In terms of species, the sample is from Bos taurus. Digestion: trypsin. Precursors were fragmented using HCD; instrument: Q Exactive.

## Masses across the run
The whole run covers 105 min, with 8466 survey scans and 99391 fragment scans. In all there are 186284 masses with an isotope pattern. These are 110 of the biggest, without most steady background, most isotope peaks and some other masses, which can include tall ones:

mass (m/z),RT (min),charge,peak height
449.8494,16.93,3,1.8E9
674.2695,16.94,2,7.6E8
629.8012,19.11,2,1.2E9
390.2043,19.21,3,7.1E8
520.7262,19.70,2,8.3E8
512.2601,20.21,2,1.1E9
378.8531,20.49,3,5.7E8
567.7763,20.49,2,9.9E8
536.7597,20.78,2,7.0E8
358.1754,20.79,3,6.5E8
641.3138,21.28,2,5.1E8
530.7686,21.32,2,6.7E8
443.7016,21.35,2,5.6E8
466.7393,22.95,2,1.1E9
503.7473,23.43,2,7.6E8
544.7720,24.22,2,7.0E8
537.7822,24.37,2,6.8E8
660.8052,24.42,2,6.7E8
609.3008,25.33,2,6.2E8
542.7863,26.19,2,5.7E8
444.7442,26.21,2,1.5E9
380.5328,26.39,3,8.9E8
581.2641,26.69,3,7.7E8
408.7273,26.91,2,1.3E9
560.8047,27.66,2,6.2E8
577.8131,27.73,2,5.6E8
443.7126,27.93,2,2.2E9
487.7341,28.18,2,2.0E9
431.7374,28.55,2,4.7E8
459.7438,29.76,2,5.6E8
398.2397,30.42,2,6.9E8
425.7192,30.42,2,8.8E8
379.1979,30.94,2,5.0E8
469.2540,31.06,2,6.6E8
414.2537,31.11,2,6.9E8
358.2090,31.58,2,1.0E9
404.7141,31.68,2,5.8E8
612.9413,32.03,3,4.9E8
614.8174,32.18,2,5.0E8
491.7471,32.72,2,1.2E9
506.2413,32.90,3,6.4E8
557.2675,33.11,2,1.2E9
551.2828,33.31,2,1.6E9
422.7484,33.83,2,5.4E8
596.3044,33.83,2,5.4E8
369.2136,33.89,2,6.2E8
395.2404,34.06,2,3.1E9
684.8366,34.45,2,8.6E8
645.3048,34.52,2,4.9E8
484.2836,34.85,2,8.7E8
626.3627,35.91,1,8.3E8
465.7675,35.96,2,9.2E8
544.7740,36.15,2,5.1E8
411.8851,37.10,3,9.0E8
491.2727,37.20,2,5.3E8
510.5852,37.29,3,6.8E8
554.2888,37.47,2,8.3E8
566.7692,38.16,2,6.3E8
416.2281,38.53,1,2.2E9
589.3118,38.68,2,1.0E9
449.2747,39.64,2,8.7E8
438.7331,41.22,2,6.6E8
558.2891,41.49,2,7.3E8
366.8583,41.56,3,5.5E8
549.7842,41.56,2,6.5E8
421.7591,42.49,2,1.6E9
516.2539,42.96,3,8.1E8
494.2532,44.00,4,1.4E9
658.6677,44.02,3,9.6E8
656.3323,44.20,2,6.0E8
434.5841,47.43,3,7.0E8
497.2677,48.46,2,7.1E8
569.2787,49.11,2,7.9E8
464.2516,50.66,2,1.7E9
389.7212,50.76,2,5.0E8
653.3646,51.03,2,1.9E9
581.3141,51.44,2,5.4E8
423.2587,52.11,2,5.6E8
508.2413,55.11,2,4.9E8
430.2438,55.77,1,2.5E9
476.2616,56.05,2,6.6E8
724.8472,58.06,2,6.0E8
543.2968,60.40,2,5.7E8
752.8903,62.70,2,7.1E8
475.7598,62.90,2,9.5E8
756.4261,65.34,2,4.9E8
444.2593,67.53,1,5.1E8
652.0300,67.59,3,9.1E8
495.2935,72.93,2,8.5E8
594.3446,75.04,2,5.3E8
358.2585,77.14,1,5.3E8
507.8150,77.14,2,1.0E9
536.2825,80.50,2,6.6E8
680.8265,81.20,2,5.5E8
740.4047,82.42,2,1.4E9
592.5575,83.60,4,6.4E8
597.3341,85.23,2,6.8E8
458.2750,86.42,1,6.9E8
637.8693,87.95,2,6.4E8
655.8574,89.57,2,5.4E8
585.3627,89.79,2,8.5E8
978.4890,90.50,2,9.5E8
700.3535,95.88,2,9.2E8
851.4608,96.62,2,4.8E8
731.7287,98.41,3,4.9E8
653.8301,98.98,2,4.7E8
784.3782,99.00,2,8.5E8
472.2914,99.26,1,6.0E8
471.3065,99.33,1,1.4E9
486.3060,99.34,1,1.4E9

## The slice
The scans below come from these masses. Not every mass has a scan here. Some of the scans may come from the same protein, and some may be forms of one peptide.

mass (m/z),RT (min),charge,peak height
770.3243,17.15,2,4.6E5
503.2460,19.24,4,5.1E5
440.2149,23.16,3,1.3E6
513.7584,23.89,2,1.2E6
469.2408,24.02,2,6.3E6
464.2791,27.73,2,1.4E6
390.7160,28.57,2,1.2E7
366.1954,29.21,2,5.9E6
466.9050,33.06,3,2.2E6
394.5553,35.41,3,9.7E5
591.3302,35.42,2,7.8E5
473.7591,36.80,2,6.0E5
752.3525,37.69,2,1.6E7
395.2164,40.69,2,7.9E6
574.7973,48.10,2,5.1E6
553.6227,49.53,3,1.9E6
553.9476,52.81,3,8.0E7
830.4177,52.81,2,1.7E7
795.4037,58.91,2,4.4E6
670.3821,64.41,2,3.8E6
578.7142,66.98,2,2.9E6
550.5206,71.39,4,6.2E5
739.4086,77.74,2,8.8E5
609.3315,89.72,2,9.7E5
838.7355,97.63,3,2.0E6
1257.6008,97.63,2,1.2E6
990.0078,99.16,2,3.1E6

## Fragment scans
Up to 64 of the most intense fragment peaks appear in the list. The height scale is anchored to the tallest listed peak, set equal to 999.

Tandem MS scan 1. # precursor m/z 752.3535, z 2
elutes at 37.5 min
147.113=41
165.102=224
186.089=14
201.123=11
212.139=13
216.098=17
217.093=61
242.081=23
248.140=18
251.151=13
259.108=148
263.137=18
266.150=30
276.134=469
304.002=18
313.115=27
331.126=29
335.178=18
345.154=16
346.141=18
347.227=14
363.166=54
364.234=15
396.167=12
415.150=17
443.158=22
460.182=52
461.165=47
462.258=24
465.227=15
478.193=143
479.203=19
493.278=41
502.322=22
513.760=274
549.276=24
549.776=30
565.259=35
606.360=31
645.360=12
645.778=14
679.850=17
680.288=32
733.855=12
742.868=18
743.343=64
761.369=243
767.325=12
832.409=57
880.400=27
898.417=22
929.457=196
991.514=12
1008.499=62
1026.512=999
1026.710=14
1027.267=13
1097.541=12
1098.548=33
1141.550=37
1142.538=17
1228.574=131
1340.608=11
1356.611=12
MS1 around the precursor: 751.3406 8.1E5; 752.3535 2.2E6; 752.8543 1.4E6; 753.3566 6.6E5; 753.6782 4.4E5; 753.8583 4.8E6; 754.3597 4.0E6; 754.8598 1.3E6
Putative peptide: FQSDPPAPSDDSIK - confident, 99%
Ions assigned:
* 147.113 = y1
* 347.227 = y3
* 462.258 = y4
* 761.369 = y7
* 832.409 = y8
* 929.457 = y9
* 465.227 = y9^2
* 1026.512 = y10
* 513.760 = y10^2
* 1141.550 = y11
* 1228.574 = y12
* 1356.611 = y13
* 276.134 = b2
* 363.166 = b3
* 478.193 = b4
* 743.343 = b7
* 1008.499 = y10-18
* 259.108 = b2-17
* 345.154 = b3-18
* 346.141 = b3-17
* 460.182 = b4-18
* 461.165 = b4-17
* 248.140 = a2
* 335.178 = a3
* 201.123 = internal SI
* 216.098 = internal QS
* 266.150 = internal PPA
* 313.115 = internal QSD-18
* 331.126 = internal QSD
* 415.150 = internal PSDD
* 565.259 = internal PPAPSD

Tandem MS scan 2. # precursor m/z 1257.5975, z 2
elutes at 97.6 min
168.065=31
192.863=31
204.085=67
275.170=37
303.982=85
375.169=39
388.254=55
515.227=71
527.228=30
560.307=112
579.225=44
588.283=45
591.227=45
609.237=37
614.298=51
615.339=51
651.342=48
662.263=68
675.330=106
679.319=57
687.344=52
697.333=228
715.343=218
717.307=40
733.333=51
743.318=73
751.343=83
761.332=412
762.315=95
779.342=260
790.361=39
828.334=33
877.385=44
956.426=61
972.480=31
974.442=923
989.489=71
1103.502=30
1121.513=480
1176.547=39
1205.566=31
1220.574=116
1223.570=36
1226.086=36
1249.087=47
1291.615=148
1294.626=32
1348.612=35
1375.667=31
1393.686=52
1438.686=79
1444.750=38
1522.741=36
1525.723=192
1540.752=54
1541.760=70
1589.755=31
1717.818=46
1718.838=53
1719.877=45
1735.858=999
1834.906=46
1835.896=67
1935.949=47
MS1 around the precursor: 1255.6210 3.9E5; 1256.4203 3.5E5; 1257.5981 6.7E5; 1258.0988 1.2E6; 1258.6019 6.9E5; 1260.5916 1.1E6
Putative peptide: GLGM(ox)GM(ox)TVPISFAVFPSDDGDLQK - confident, 99%
Ions assigned:
* 275.170 = y2
* 388.254 = y3
* 560.307 = y5
* 675.330 = y6
* 790.361 = y7
* 877.385 = y8
* 974.442 = y9
* 1121.513 = y10
* 1220.574 = y11
* 1291.615 = y12
* 1438.686 = y13
* 1525.723 = y14
* 1735.858 = y16
* 1834.906 = y17
* 1935.949 = y18
* 375.169 = b4
* 579.225 = b6
* 779.342 = b8
* 989.489 = b10
* 1223.570 = b12
* 1294.626 = b13
* 1393.686 = b14
* 1540.752 = b15
* 956.426 = y9-18
* 1103.502 = y10-18
* 1717.818 = y16-18
* 1718.838 = y16-17
* 515.227 = b6-64
* 662.263 = b7-18
* 715.343 = b8-64
* 761.332 = b8-18
* 1205.566 = b12-18
* 1375.667 = b14-18
* 1522.741 = b15-18
* 751.343 = a8
* 1249.087 = precursor-17^2
* 1541.760 = b15+i
* 1835.896 = y17+i

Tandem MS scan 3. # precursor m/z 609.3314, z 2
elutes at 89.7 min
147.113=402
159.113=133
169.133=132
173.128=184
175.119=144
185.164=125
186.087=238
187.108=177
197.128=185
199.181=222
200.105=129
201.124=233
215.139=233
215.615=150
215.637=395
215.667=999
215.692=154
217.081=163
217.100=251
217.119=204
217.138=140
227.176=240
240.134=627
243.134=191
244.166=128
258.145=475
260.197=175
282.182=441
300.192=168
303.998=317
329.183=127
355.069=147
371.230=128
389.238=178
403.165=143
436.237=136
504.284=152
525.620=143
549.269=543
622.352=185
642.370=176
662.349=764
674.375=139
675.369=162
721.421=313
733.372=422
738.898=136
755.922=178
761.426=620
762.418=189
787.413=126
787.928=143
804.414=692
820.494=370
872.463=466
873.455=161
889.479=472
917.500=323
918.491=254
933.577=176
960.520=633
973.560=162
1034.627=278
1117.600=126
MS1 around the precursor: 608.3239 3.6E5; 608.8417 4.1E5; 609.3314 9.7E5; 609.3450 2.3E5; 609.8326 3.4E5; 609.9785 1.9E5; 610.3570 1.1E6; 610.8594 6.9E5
Putative peptide: GSLAQVLC(cam)ELK - confident, 99%
Ions assigned:
* 147.113 = y1
* 260.197 = y2
* 389.238 = y3
* 549.269 = y4
* 662.349 = y5
* 761.426 = y6
* 889.479 = y7
* 960.520 = y8
* 258.145 = b3
* 329.183 = b4
* 371.230 = y3-18
* 872.463 = y7-17
* 436.237 = y7-18^2
* 240.134 = b3-18
* 403.165 = internal LC(cam)E

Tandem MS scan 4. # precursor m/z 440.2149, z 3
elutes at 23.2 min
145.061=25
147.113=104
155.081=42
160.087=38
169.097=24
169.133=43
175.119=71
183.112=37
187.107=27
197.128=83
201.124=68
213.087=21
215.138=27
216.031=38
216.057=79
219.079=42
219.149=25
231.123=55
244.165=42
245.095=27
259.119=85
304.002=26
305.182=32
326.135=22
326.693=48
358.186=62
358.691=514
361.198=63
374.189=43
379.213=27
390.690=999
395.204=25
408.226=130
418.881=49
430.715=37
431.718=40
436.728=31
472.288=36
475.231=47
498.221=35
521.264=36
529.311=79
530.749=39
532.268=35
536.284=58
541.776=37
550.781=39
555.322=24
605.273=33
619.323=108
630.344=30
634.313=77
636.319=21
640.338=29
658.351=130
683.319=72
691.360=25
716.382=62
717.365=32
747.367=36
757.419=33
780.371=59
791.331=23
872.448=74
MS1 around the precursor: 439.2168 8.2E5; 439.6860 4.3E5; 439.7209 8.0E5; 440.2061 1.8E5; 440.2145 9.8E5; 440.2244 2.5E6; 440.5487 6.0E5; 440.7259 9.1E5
Putative peptide: AM(ox)EVDVEERPK - probable, 90%
Ions assigned:
* 147.113 = y1
* 244.165 = y2
* 529.311 = y4
* 658.351 = y5
* 757.419 = y6
* 379.213 = y6^2
* 872.448 = y7
* 436.728 = y7^2
* 550.781 = y9^2
* 219.079 = b2
* 640.338 = y5-18
* 541.776 = y9-18^2
* 155.081 = b2-64
* 498.221 = b5-64
* 418.881 = precursor-64^3

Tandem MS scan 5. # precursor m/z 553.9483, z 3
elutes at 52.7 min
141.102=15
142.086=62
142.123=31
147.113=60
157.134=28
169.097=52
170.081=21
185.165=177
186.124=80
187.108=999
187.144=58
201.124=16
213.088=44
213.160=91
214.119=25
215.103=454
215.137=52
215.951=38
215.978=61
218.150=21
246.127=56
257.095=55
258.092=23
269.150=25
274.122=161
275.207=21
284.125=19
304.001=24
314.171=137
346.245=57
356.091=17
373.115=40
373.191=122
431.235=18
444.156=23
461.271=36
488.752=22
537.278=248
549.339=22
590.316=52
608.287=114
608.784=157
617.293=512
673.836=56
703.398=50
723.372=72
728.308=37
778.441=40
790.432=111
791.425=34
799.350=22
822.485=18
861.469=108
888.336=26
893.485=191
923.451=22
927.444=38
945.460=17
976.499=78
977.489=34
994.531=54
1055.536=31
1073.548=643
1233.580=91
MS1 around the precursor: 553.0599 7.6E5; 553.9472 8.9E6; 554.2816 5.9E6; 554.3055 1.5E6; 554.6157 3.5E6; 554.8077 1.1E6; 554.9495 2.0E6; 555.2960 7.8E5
Putative peptide: DVVIC(cam)PDASLEDAKK - confident, 99%
Ions assigned:
* 147.113 = y1
* 275.207 = y2
* 346.245 = y3
* 461.271 = y4
* 590.316 = y5
* 703.398 = y6
* 790.432 = y7
* 861.469 = y8
* 431.235 = y8^2
* 976.499 = y9
* 488.752 = y9^2
* 1073.548 = y10
* 537.278 = y10^2
* 1233.580 = y11
* 617.293 = y11^2
* 673.836 = y12^2
* 723.372 = y13^2
* 215.103 = b2
* 314.171 = b3
* 1055.536 = y10-18
* 608.287 = y11-18^2
* 608.784 = y11-17^2
* 187.108 = a2
* 185.165 = internal VI-28
* 201.124 = internal SL
* 213.088 = internal PD
* 213.160 = internal VI
* 246.127 = internal IC(cam)-28
* 258.092 = internal C(cam)P
* 274.122 = internal IC(cam)
* 284.125 = internal PDA
* 373.115 = internal C(cam)PD
* 373.191 = internal VIC(cam)
* 444.156 = internal C(cam)PDA

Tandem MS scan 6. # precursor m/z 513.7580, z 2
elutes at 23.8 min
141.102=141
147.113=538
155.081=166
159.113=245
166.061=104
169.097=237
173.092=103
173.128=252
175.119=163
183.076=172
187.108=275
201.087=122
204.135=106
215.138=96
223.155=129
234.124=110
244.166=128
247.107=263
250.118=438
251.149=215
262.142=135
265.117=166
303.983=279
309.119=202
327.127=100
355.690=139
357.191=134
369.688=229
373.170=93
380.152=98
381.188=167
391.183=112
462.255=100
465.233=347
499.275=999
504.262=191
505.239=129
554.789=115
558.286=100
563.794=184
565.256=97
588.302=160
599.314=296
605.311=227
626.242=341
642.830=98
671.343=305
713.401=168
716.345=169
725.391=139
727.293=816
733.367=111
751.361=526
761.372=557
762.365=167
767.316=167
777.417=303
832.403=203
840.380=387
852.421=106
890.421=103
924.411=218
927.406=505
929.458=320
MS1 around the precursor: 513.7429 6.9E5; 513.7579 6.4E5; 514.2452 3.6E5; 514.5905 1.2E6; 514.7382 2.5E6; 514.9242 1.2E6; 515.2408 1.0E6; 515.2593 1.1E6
Relative to scan 1, the neutral mass is about 477.19 Da lighter. Recurring here: that scan's y1, y4, y7, y8, y9 and y9^2.
Putative peptide: PPAPSDDSIK - confident, 99%
Ions assigned:
* 147.113 = y1
* 462.255 = y4
* 761.372 = y7
* 381.188 = y7^2
* 832.403 = y8
* 929.458 = y9
* 465.233 = y9^2
* 565.256 = b6
* 767.316 = b8
* 505.239 = precursor-17^2

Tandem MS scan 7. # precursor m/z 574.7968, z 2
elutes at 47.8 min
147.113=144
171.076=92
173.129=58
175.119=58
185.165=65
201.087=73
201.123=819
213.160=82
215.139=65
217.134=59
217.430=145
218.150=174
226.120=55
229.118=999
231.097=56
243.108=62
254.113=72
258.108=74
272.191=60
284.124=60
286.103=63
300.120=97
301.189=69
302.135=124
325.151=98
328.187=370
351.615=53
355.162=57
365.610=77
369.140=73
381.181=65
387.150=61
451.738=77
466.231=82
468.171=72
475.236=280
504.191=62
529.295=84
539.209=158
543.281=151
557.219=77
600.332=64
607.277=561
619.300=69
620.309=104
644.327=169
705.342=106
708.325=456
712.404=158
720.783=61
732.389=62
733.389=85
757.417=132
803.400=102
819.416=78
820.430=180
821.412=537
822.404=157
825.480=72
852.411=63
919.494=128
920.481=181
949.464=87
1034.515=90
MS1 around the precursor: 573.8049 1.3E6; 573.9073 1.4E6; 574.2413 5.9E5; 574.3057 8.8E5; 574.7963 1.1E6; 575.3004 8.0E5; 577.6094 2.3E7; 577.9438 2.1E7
Putative peptide: DLVLTPEM(ox)SK - confident, 99%
Ions assigned:
* 147.113 = y1
* 381.181 = y3
* 607.277 = y5
* 708.325 = y6
* 821.412 = y7
* 920.481 = y8
* 229.118 = b2
* 328.187 = b3
* 543.281 = y5-64
* 644.327 = y6-64
* 803.400 = y7-18
* 451.738 = y8-18^2
* 201.123 = a2
* 185.165 = internal LV-28
* 213.160 = internal LV
* 215.139 = internal LT

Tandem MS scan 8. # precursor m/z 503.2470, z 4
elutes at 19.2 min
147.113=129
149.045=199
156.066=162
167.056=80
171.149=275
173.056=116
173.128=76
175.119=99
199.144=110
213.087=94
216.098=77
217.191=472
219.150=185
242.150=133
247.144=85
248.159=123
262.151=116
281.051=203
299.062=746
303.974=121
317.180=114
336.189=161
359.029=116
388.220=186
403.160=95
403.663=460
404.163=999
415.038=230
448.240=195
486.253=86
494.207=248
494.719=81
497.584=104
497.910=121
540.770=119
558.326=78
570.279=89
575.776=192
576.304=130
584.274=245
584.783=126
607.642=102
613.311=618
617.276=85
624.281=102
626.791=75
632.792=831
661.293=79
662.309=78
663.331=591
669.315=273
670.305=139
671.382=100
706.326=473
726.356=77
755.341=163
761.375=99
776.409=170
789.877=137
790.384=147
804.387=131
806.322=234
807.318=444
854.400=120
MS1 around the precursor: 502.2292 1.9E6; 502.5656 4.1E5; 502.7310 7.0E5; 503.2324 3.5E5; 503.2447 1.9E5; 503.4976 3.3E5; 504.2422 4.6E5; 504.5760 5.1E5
Putative peptide: no reliable match

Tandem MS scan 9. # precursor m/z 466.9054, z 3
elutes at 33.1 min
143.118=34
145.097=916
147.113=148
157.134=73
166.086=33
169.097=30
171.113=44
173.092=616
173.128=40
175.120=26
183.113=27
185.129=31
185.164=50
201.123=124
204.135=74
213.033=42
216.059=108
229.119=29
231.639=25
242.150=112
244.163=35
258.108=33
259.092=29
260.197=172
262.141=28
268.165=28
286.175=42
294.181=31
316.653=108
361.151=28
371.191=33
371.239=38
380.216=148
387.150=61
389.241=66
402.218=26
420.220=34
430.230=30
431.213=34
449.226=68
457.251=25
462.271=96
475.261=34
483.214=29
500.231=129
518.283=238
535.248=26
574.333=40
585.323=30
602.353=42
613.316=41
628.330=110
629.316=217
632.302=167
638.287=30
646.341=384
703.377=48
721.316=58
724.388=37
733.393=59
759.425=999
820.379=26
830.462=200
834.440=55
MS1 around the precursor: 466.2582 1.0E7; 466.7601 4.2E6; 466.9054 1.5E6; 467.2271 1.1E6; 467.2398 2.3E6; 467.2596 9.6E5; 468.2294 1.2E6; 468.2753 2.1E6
Putative peptide: LGDHQSPTTPAFK - probable, 90%
Ions assigned:
* 147.113 = y1
* 294.181 = y2
* 183.113 = y3^2
* 462.271 = y4
* 231.639 = y4^2
* 171.113 = b2
* 638.287 = b6
* 143.118 = a2
Probable second peptide in the scan: TALQEEIK [z=2] - b2 173.092, y2 260.197, b3 286.175, y3 389.241, y4 518.283, y5 646.341, y6 759.425, y7 830.462

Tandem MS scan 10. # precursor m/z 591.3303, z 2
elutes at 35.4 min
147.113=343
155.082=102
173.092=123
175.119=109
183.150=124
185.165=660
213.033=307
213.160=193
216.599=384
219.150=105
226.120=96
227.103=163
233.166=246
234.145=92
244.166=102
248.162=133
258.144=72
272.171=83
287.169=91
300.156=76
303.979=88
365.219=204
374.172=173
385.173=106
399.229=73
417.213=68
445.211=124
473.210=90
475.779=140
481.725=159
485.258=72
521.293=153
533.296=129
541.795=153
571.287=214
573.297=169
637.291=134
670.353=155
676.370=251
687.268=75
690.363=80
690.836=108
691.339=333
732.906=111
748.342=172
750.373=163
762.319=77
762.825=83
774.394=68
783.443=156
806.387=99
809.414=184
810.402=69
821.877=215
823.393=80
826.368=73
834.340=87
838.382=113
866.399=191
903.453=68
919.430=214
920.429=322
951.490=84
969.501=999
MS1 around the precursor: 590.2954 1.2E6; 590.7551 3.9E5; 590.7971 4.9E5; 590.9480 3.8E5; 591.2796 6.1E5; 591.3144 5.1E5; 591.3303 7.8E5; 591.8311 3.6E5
Putative peptide: VIGELVGHTEK - confident, 99%
Ions assigned:
* 147.113 = y1
* 571.287 = y5
* 670.353 = y6
* 783.443 = y7
* 969.501 = y9
* 485.258 = y9^2
* 541.795 = y10^2
* 213.160 = b2
* 399.229 = b4
* 258.144 = y2-18
* 951.490 = y9-18
* 185.165 = a2
* 300.156 = internal IGE

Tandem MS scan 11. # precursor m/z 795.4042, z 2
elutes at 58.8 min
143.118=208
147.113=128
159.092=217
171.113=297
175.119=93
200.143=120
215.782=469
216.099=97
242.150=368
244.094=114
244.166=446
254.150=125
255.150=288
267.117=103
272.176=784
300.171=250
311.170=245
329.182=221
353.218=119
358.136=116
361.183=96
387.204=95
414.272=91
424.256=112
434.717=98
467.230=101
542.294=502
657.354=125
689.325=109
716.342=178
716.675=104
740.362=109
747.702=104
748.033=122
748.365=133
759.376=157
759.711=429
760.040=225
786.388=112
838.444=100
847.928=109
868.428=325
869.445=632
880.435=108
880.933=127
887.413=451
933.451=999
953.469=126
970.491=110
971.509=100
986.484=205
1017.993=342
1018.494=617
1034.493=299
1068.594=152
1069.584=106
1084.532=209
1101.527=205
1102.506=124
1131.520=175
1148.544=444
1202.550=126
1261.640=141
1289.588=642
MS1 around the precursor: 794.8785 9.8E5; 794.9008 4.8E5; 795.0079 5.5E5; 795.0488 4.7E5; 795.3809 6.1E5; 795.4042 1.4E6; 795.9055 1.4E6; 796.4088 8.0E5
Putative peptide: AVASLNTPFM(ox)PSNPK - confident, 99%
Ions assigned:
* 147.113 = y1
* 244.166 = y2
* 542.294 = y5
* 689.325 = y6
* 933.451 = y8
* 467.230 = y8^2
* 1034.493 = y9
* 1148.544 = y10
* 1261.640 = y11
* 171.113 = b2
* 242.150 = b3
* 329.182 = b4
* 657.354 = b7
* 1131.520 = y10-17
* 311.170 = b4-18
* 424.256 = b5-18
* 143.118 = a2
* 786.388 = precursor-18^2
Probable second peptide in the scan: WLSTDVGNDVEEPK [z=2] - b2 300.171, b3 387.204, y6 716.342, y8 887.413, y9 986.484, y11 1202.550, y12 1289.588

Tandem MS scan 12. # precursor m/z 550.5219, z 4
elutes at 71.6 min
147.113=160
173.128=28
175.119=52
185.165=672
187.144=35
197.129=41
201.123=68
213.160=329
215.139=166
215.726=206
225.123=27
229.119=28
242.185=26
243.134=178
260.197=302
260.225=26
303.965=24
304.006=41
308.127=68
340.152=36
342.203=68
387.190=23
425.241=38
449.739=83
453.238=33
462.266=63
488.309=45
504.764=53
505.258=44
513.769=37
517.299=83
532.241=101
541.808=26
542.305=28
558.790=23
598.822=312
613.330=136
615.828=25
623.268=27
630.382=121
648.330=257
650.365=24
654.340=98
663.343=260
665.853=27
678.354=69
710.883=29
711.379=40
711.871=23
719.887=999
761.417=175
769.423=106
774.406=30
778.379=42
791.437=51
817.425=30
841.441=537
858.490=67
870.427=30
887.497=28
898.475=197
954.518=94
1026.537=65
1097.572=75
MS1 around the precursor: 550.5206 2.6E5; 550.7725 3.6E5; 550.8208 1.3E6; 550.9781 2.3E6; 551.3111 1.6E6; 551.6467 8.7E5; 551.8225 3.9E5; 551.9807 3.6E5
Putative peptide: PAHEMGM(ox)VTIFVHDTDAALK - possible, 55% / another sequence or form - possible, 45%
Ions assigned:
* 147.113 = y1
* 260.197 = y2
* 517.299 = y5
* 870.427 = y8
* 558.790 = y10^2
* 665.853 = y12^2
* 817.425 = y15^2
* 623.268 = b6
* 242.185 = y2-18

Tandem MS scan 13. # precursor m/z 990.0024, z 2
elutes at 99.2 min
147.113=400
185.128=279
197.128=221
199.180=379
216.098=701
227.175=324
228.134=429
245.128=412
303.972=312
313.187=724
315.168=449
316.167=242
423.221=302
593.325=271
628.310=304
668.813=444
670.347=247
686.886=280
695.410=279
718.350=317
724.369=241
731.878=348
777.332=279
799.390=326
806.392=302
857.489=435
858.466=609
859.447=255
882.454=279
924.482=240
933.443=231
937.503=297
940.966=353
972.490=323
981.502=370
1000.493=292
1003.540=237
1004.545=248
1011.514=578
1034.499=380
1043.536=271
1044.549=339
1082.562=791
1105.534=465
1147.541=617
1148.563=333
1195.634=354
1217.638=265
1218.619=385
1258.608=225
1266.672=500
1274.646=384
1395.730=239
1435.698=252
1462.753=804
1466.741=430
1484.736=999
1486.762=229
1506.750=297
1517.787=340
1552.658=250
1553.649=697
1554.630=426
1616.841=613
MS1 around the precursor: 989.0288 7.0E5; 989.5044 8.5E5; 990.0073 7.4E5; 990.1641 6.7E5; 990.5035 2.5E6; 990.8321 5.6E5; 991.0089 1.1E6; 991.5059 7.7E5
Putative peptide: NSLFGSVETWPWQ(deam)VLSK - unlikely, 30% / another sequence or form - likely, 70%
Ions assigned:
* 147.113 = y1
* 858.466 = y7
* 1044.549 = y8
* 1274.646 = y10
* 1517.787 = y13
* 315.168 = b3
* 924.482 = y16-17^2
* 981.502 = precursor-17^2

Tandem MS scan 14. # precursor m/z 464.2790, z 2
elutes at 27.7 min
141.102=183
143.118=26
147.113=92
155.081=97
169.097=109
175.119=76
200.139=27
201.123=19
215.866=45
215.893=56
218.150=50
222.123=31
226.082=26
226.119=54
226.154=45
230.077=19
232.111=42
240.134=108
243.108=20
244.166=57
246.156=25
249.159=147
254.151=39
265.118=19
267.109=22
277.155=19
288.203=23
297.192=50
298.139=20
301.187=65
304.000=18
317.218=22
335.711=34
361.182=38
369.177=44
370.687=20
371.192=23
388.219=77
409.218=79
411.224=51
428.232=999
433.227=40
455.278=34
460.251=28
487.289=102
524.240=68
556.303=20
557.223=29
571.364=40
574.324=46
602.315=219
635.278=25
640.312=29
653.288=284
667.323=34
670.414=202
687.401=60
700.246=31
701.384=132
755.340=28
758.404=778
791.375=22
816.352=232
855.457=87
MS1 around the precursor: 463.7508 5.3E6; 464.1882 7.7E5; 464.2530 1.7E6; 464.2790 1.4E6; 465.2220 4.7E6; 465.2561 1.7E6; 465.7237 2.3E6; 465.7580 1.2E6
Putative peptide: EKPEALIK - probable, 85% / another sequence or form - unlikely, 15%
Ions assigned:
* 147.113 = y1
* 670.414 = y6
* 335.711 = y6^2
* 240.134 = b2-18
* 455.278 = precursor-18^2
Probable second peptide in the scan: APGVDVSGPK [z=2] - b2 169.097, b3 226.119, y2 244.166, y3 301.187, y4 388.219, y5 487.289, y6 602.315, y7 701.384, y8 758.404, y9 855.457

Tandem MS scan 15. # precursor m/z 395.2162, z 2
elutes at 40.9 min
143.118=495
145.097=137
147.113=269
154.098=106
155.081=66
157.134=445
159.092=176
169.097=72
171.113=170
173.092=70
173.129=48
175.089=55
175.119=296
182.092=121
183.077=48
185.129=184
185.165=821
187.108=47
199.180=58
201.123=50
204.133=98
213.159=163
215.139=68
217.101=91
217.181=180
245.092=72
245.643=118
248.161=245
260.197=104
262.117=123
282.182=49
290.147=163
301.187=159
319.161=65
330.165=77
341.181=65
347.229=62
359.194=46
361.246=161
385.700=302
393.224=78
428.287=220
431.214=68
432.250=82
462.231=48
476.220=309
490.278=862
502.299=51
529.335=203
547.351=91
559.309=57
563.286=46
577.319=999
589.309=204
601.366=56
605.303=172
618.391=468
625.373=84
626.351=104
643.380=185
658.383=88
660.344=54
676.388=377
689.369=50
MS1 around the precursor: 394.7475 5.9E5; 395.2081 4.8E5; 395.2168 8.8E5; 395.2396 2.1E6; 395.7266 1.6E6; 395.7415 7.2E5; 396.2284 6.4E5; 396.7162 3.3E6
Putative peptide: ALDPAFR - probable, 90%
Ions assigned:
* 175.119 = y1
* 393.224 = y3
* 490.278 = y4
* 245.643 = y4^2
* 605.303 = y5
* 185.129 = b2
* 157.134 = a2

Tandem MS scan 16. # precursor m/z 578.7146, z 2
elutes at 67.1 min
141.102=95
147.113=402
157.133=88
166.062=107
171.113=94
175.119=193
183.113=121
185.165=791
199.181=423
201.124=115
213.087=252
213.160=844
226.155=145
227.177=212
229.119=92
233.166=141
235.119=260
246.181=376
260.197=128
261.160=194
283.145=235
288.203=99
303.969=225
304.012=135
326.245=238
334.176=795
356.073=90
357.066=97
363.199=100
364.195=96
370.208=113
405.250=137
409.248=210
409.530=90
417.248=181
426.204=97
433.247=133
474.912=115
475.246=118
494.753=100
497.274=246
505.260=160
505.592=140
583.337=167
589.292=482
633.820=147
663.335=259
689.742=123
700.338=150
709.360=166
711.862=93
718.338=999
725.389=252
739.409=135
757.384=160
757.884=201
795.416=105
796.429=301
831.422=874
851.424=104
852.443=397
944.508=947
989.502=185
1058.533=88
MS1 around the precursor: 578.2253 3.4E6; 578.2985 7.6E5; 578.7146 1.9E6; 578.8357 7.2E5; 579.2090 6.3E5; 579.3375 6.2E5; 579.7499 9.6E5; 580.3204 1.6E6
Putative peptide: no reliable match

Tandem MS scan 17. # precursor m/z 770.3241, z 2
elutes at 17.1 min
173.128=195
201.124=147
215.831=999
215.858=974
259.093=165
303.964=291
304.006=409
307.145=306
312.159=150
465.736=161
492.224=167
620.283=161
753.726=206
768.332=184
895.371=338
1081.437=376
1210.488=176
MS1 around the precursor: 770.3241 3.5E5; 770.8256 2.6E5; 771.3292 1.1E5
Putative peptide: LSEEGEQM(ox)QNAC(cam)K - confident, 99%
Ions assigned:
* 307.145 = y2
* 492.224 = y4
* 620.283 = y5
* 895.371 = y7
* 1081.437 = y9
* 1210.488 = y10
* 201.124 = b2
* 312.159 = b3-18
* 173.128 = a2

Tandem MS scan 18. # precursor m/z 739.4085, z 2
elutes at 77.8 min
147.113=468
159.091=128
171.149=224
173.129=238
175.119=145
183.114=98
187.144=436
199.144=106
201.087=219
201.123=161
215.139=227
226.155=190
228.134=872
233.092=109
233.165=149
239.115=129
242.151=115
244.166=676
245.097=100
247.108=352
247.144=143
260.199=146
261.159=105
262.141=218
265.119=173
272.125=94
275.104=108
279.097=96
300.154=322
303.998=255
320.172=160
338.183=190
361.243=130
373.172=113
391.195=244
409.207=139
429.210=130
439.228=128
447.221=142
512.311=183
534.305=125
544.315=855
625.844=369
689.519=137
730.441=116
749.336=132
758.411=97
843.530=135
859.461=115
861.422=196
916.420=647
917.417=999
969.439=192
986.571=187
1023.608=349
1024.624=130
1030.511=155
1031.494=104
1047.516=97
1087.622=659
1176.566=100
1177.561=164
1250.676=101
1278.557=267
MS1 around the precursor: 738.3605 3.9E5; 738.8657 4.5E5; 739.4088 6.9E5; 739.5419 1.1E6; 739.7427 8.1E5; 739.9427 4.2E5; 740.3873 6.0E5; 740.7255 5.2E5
Putative peptide: INYPM(ox)LQAAVTLK - confident, 99%
Ions assigned:
* 147.113 = y1
* 260.199 = y2
* 361.243 = y3
* 730.441 = y7
* 843.530 = y8
* 1087.622 = y10
* 544.315 = y10^2
* 1250.676 = y11
* 625.844 = y11^2
* 228.134 = b2
* 391.195 = b3
* 512.311 = y10-64^2
* 242.151 = internal AAV

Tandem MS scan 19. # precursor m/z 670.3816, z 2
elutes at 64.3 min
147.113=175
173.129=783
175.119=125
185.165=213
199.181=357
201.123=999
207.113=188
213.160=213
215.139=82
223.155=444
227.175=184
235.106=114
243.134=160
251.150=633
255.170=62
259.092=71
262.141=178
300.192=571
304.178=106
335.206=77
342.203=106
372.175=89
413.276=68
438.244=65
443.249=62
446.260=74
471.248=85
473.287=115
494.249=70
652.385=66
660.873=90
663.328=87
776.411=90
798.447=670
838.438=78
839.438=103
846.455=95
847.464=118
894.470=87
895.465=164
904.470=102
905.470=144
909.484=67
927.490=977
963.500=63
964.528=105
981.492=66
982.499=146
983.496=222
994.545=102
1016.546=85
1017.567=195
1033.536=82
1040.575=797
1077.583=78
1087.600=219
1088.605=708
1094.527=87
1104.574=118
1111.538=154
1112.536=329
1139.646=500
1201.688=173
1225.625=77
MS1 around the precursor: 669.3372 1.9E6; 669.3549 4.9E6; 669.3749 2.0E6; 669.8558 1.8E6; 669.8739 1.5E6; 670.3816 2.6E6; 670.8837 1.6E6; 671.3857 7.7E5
Putative peptide: TVVLEEPVGQLR - confident, 99%
Ions assigned:
* 175.119 = y1
* 473.287 = y4
* 335.206 = y6^2
* 798.447 = y7
* 927.490 = y8
* 1040.575 = y9
* 1139.646 = y10
* 201.123 = b2
* 300.192 = b3
* 413.276 = b4
* 909.484 = y8-18
* 173.129 = a2
* 185.165 = internal VL-28
* 213.160 = internal VL
* 215.139 = internal LE-28
* 243.134 = internal LE
* 259.092 = internal EE
* 342.203 = internal VLE
* 372.175 = internal LEE
* 471.248 = internal VLEE

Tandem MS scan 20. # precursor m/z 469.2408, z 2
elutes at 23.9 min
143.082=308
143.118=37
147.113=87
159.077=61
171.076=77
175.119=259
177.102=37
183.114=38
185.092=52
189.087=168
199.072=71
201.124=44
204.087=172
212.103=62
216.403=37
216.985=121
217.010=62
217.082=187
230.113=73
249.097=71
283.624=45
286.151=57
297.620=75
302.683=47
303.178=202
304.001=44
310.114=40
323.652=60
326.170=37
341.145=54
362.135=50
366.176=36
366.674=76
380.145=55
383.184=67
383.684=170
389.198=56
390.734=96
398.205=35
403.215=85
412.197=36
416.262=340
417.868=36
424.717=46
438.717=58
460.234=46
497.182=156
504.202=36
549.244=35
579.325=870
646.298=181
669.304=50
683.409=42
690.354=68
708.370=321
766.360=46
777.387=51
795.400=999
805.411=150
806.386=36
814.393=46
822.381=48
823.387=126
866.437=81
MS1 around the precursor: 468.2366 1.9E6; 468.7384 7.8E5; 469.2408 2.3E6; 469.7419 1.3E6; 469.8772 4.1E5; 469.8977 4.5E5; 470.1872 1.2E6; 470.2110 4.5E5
Putative peptide: AASEYIQR - confident, 99%
Ions assigned:
* 175.119 = y1
* 303.178 = y2
* 416.262 = y3
* 579.325 = y4
* 708.370 = y5
* 795.400 = y6
* 398.205 = y6^2
* 866.437 = y7
* 143.082 = b2
* 230.113 = b3
* 286.151 = y2-17
* 690.354 = y5-18
* 777.387 = y6-18
* 389.198 = y6-18^2
* 424.717 = y7-18^2
* 212.103 = b3-18
* 341.145 = b4-18
* 460.234 = precursor-18^2
* 159.077 = internal AS
* 189.087 = internal SE-28
* 199.072 = internal SE-18
* 217.082 = internal SE
* 362.135 = internal SEY-18
* 380.145 = internal SEY

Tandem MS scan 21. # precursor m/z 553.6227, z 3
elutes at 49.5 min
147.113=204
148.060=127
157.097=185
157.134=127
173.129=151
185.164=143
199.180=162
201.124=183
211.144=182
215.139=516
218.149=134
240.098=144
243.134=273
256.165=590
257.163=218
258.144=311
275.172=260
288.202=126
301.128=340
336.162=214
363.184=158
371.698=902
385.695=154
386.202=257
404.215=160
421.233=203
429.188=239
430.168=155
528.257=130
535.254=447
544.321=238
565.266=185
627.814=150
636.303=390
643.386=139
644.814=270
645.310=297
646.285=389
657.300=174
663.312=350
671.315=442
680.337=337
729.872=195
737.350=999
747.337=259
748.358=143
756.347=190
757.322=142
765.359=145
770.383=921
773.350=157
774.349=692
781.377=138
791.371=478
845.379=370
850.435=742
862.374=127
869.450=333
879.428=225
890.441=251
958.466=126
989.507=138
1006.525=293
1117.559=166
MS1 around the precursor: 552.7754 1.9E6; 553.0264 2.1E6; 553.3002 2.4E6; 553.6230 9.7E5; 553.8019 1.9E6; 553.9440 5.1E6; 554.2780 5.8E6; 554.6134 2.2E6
Putative peptide: VTVAGLAGKDPVQ(deam)C(cam)SR - possible, 55% / another sequence or form - possible, 45%
Ions assigned:
* 747.337 = y6
* 862.374 = y7
* 644.814 = y12^2
* 680.337 = y13^2
* 729.872 = y14^2
* 201.124 = b2
* 636.303 = y12-17^2
* 173.129 = a2
* 645.310 = y12^2+i

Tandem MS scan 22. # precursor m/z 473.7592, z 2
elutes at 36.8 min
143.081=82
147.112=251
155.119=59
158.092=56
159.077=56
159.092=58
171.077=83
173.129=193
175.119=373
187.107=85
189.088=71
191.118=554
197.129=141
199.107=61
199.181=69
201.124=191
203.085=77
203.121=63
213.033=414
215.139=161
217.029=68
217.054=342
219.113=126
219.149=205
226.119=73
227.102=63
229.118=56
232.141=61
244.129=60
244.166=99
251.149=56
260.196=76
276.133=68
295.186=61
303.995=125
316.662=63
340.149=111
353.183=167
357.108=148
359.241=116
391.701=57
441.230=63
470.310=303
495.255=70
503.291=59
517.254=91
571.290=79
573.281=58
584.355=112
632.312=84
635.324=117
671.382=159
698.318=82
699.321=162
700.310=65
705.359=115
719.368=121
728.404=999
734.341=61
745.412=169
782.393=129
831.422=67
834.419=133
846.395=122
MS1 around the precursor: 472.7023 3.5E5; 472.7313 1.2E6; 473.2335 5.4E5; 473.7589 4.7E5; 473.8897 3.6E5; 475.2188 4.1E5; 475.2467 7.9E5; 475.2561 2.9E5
Putative peptide: AFGSNPVVR - confident, 99%
Ions assigned:
* 175.119 = y1
* 470.310 = y4
* 584.355 = y5
* 671.382 = y6
* 728.404 = y7
* 219.113 = b2
* 276.133 = b3
* 158.092 = y1-17
* 191.118 = a2

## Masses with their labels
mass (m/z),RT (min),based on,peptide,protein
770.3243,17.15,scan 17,LSEEGEQM(ox)QNAC(cam)K,GEMIN5
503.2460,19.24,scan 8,no label,-
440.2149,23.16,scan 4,AM(ox)EVDVEERPK,NOP16
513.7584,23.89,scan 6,PPAPSDDSIK,HEBP1
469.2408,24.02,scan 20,AASEYIQR,PFAS
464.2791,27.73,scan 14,EKPEALIK,GEMIN5
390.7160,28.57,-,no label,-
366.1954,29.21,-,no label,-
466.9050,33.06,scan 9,LGDHQSPTTPAFK,GEMIN5
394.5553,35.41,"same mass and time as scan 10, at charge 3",VIGELVGHTEK,GEMIN5
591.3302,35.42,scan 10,VIGELVGHTEK,GEMIN5
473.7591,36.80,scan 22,AFGSNPVVR,NCBP3
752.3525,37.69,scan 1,FQSDPPAPSDDSIK,HEBP1
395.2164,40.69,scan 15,ALDPAFR,LAMB1
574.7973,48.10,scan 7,DLVLTPEM(ox)SK,EPHX2
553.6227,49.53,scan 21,VTVAGLAGKDPVQ(deam)C(cam)SR (uncertain),"PARK7, if the peptide is right"
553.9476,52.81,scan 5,DVVIC(cam)PDASLEDAKK,PARK7
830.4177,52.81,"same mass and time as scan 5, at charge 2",DVVIC(cam)PDASLEDAKK,PARK7
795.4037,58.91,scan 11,AVASLNTPFM(ox)PSNPK,EPHX2
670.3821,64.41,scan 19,TVVLEEPVGQLR,PFAS
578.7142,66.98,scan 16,no label,-
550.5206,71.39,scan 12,PAHEMGM(ox)VTIFVHDTDAALK (uncertain),"EPHX2, if the peptide is right"
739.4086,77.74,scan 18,INYPM(ox)LQAAVTLK,EPHX2
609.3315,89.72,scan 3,GSLAQVLC(cam)ELK,EPHX2
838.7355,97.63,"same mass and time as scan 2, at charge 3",GLGM(ox)GM(ox)TVPISFAVFPSDDGDLQK,HEBP1
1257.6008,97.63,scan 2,GLGM(ox)GM(ox)TVPISFAVFPSDDGDLQK,HEBP1
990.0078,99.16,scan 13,NSLFGSVETWPWQ(deam)VLSK (only a guess),"HEBP1, if the peptide is right"

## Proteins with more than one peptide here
- Scans 1, 2 and 6: 3 peptides of Heme-binding protein 1 (HEBP1, Q148C9). These scans cover residues 73-96 and 108-121 of its 191 residues. Scan 13 may belong here too.
- Scans 3, 7, 11 and 18: 4 peptides of Epoxide hydrolase 2 (EPHX2, A0ABI0NXD2). These scans cover residues 101-113, 134-144, 354-368 and 496-505 of its 555 residues. Scan 12 may belong here too.
- Scans 9, 10, 14 and 17: 4 peptides of Gem-associated protein 5 (GEMIN5, E1BJG3). These scans cover residues 56-66, 833-840, 1263-1275 and 1347-1359 of its 1509 residues.
- Scans 19 and 20: 2 peptides of Phosphoribosylformylglycinamidine synthase (PFAS, F1N4K1). These scans cover residues 46-53 and 1026-1037 of its 1367 residues.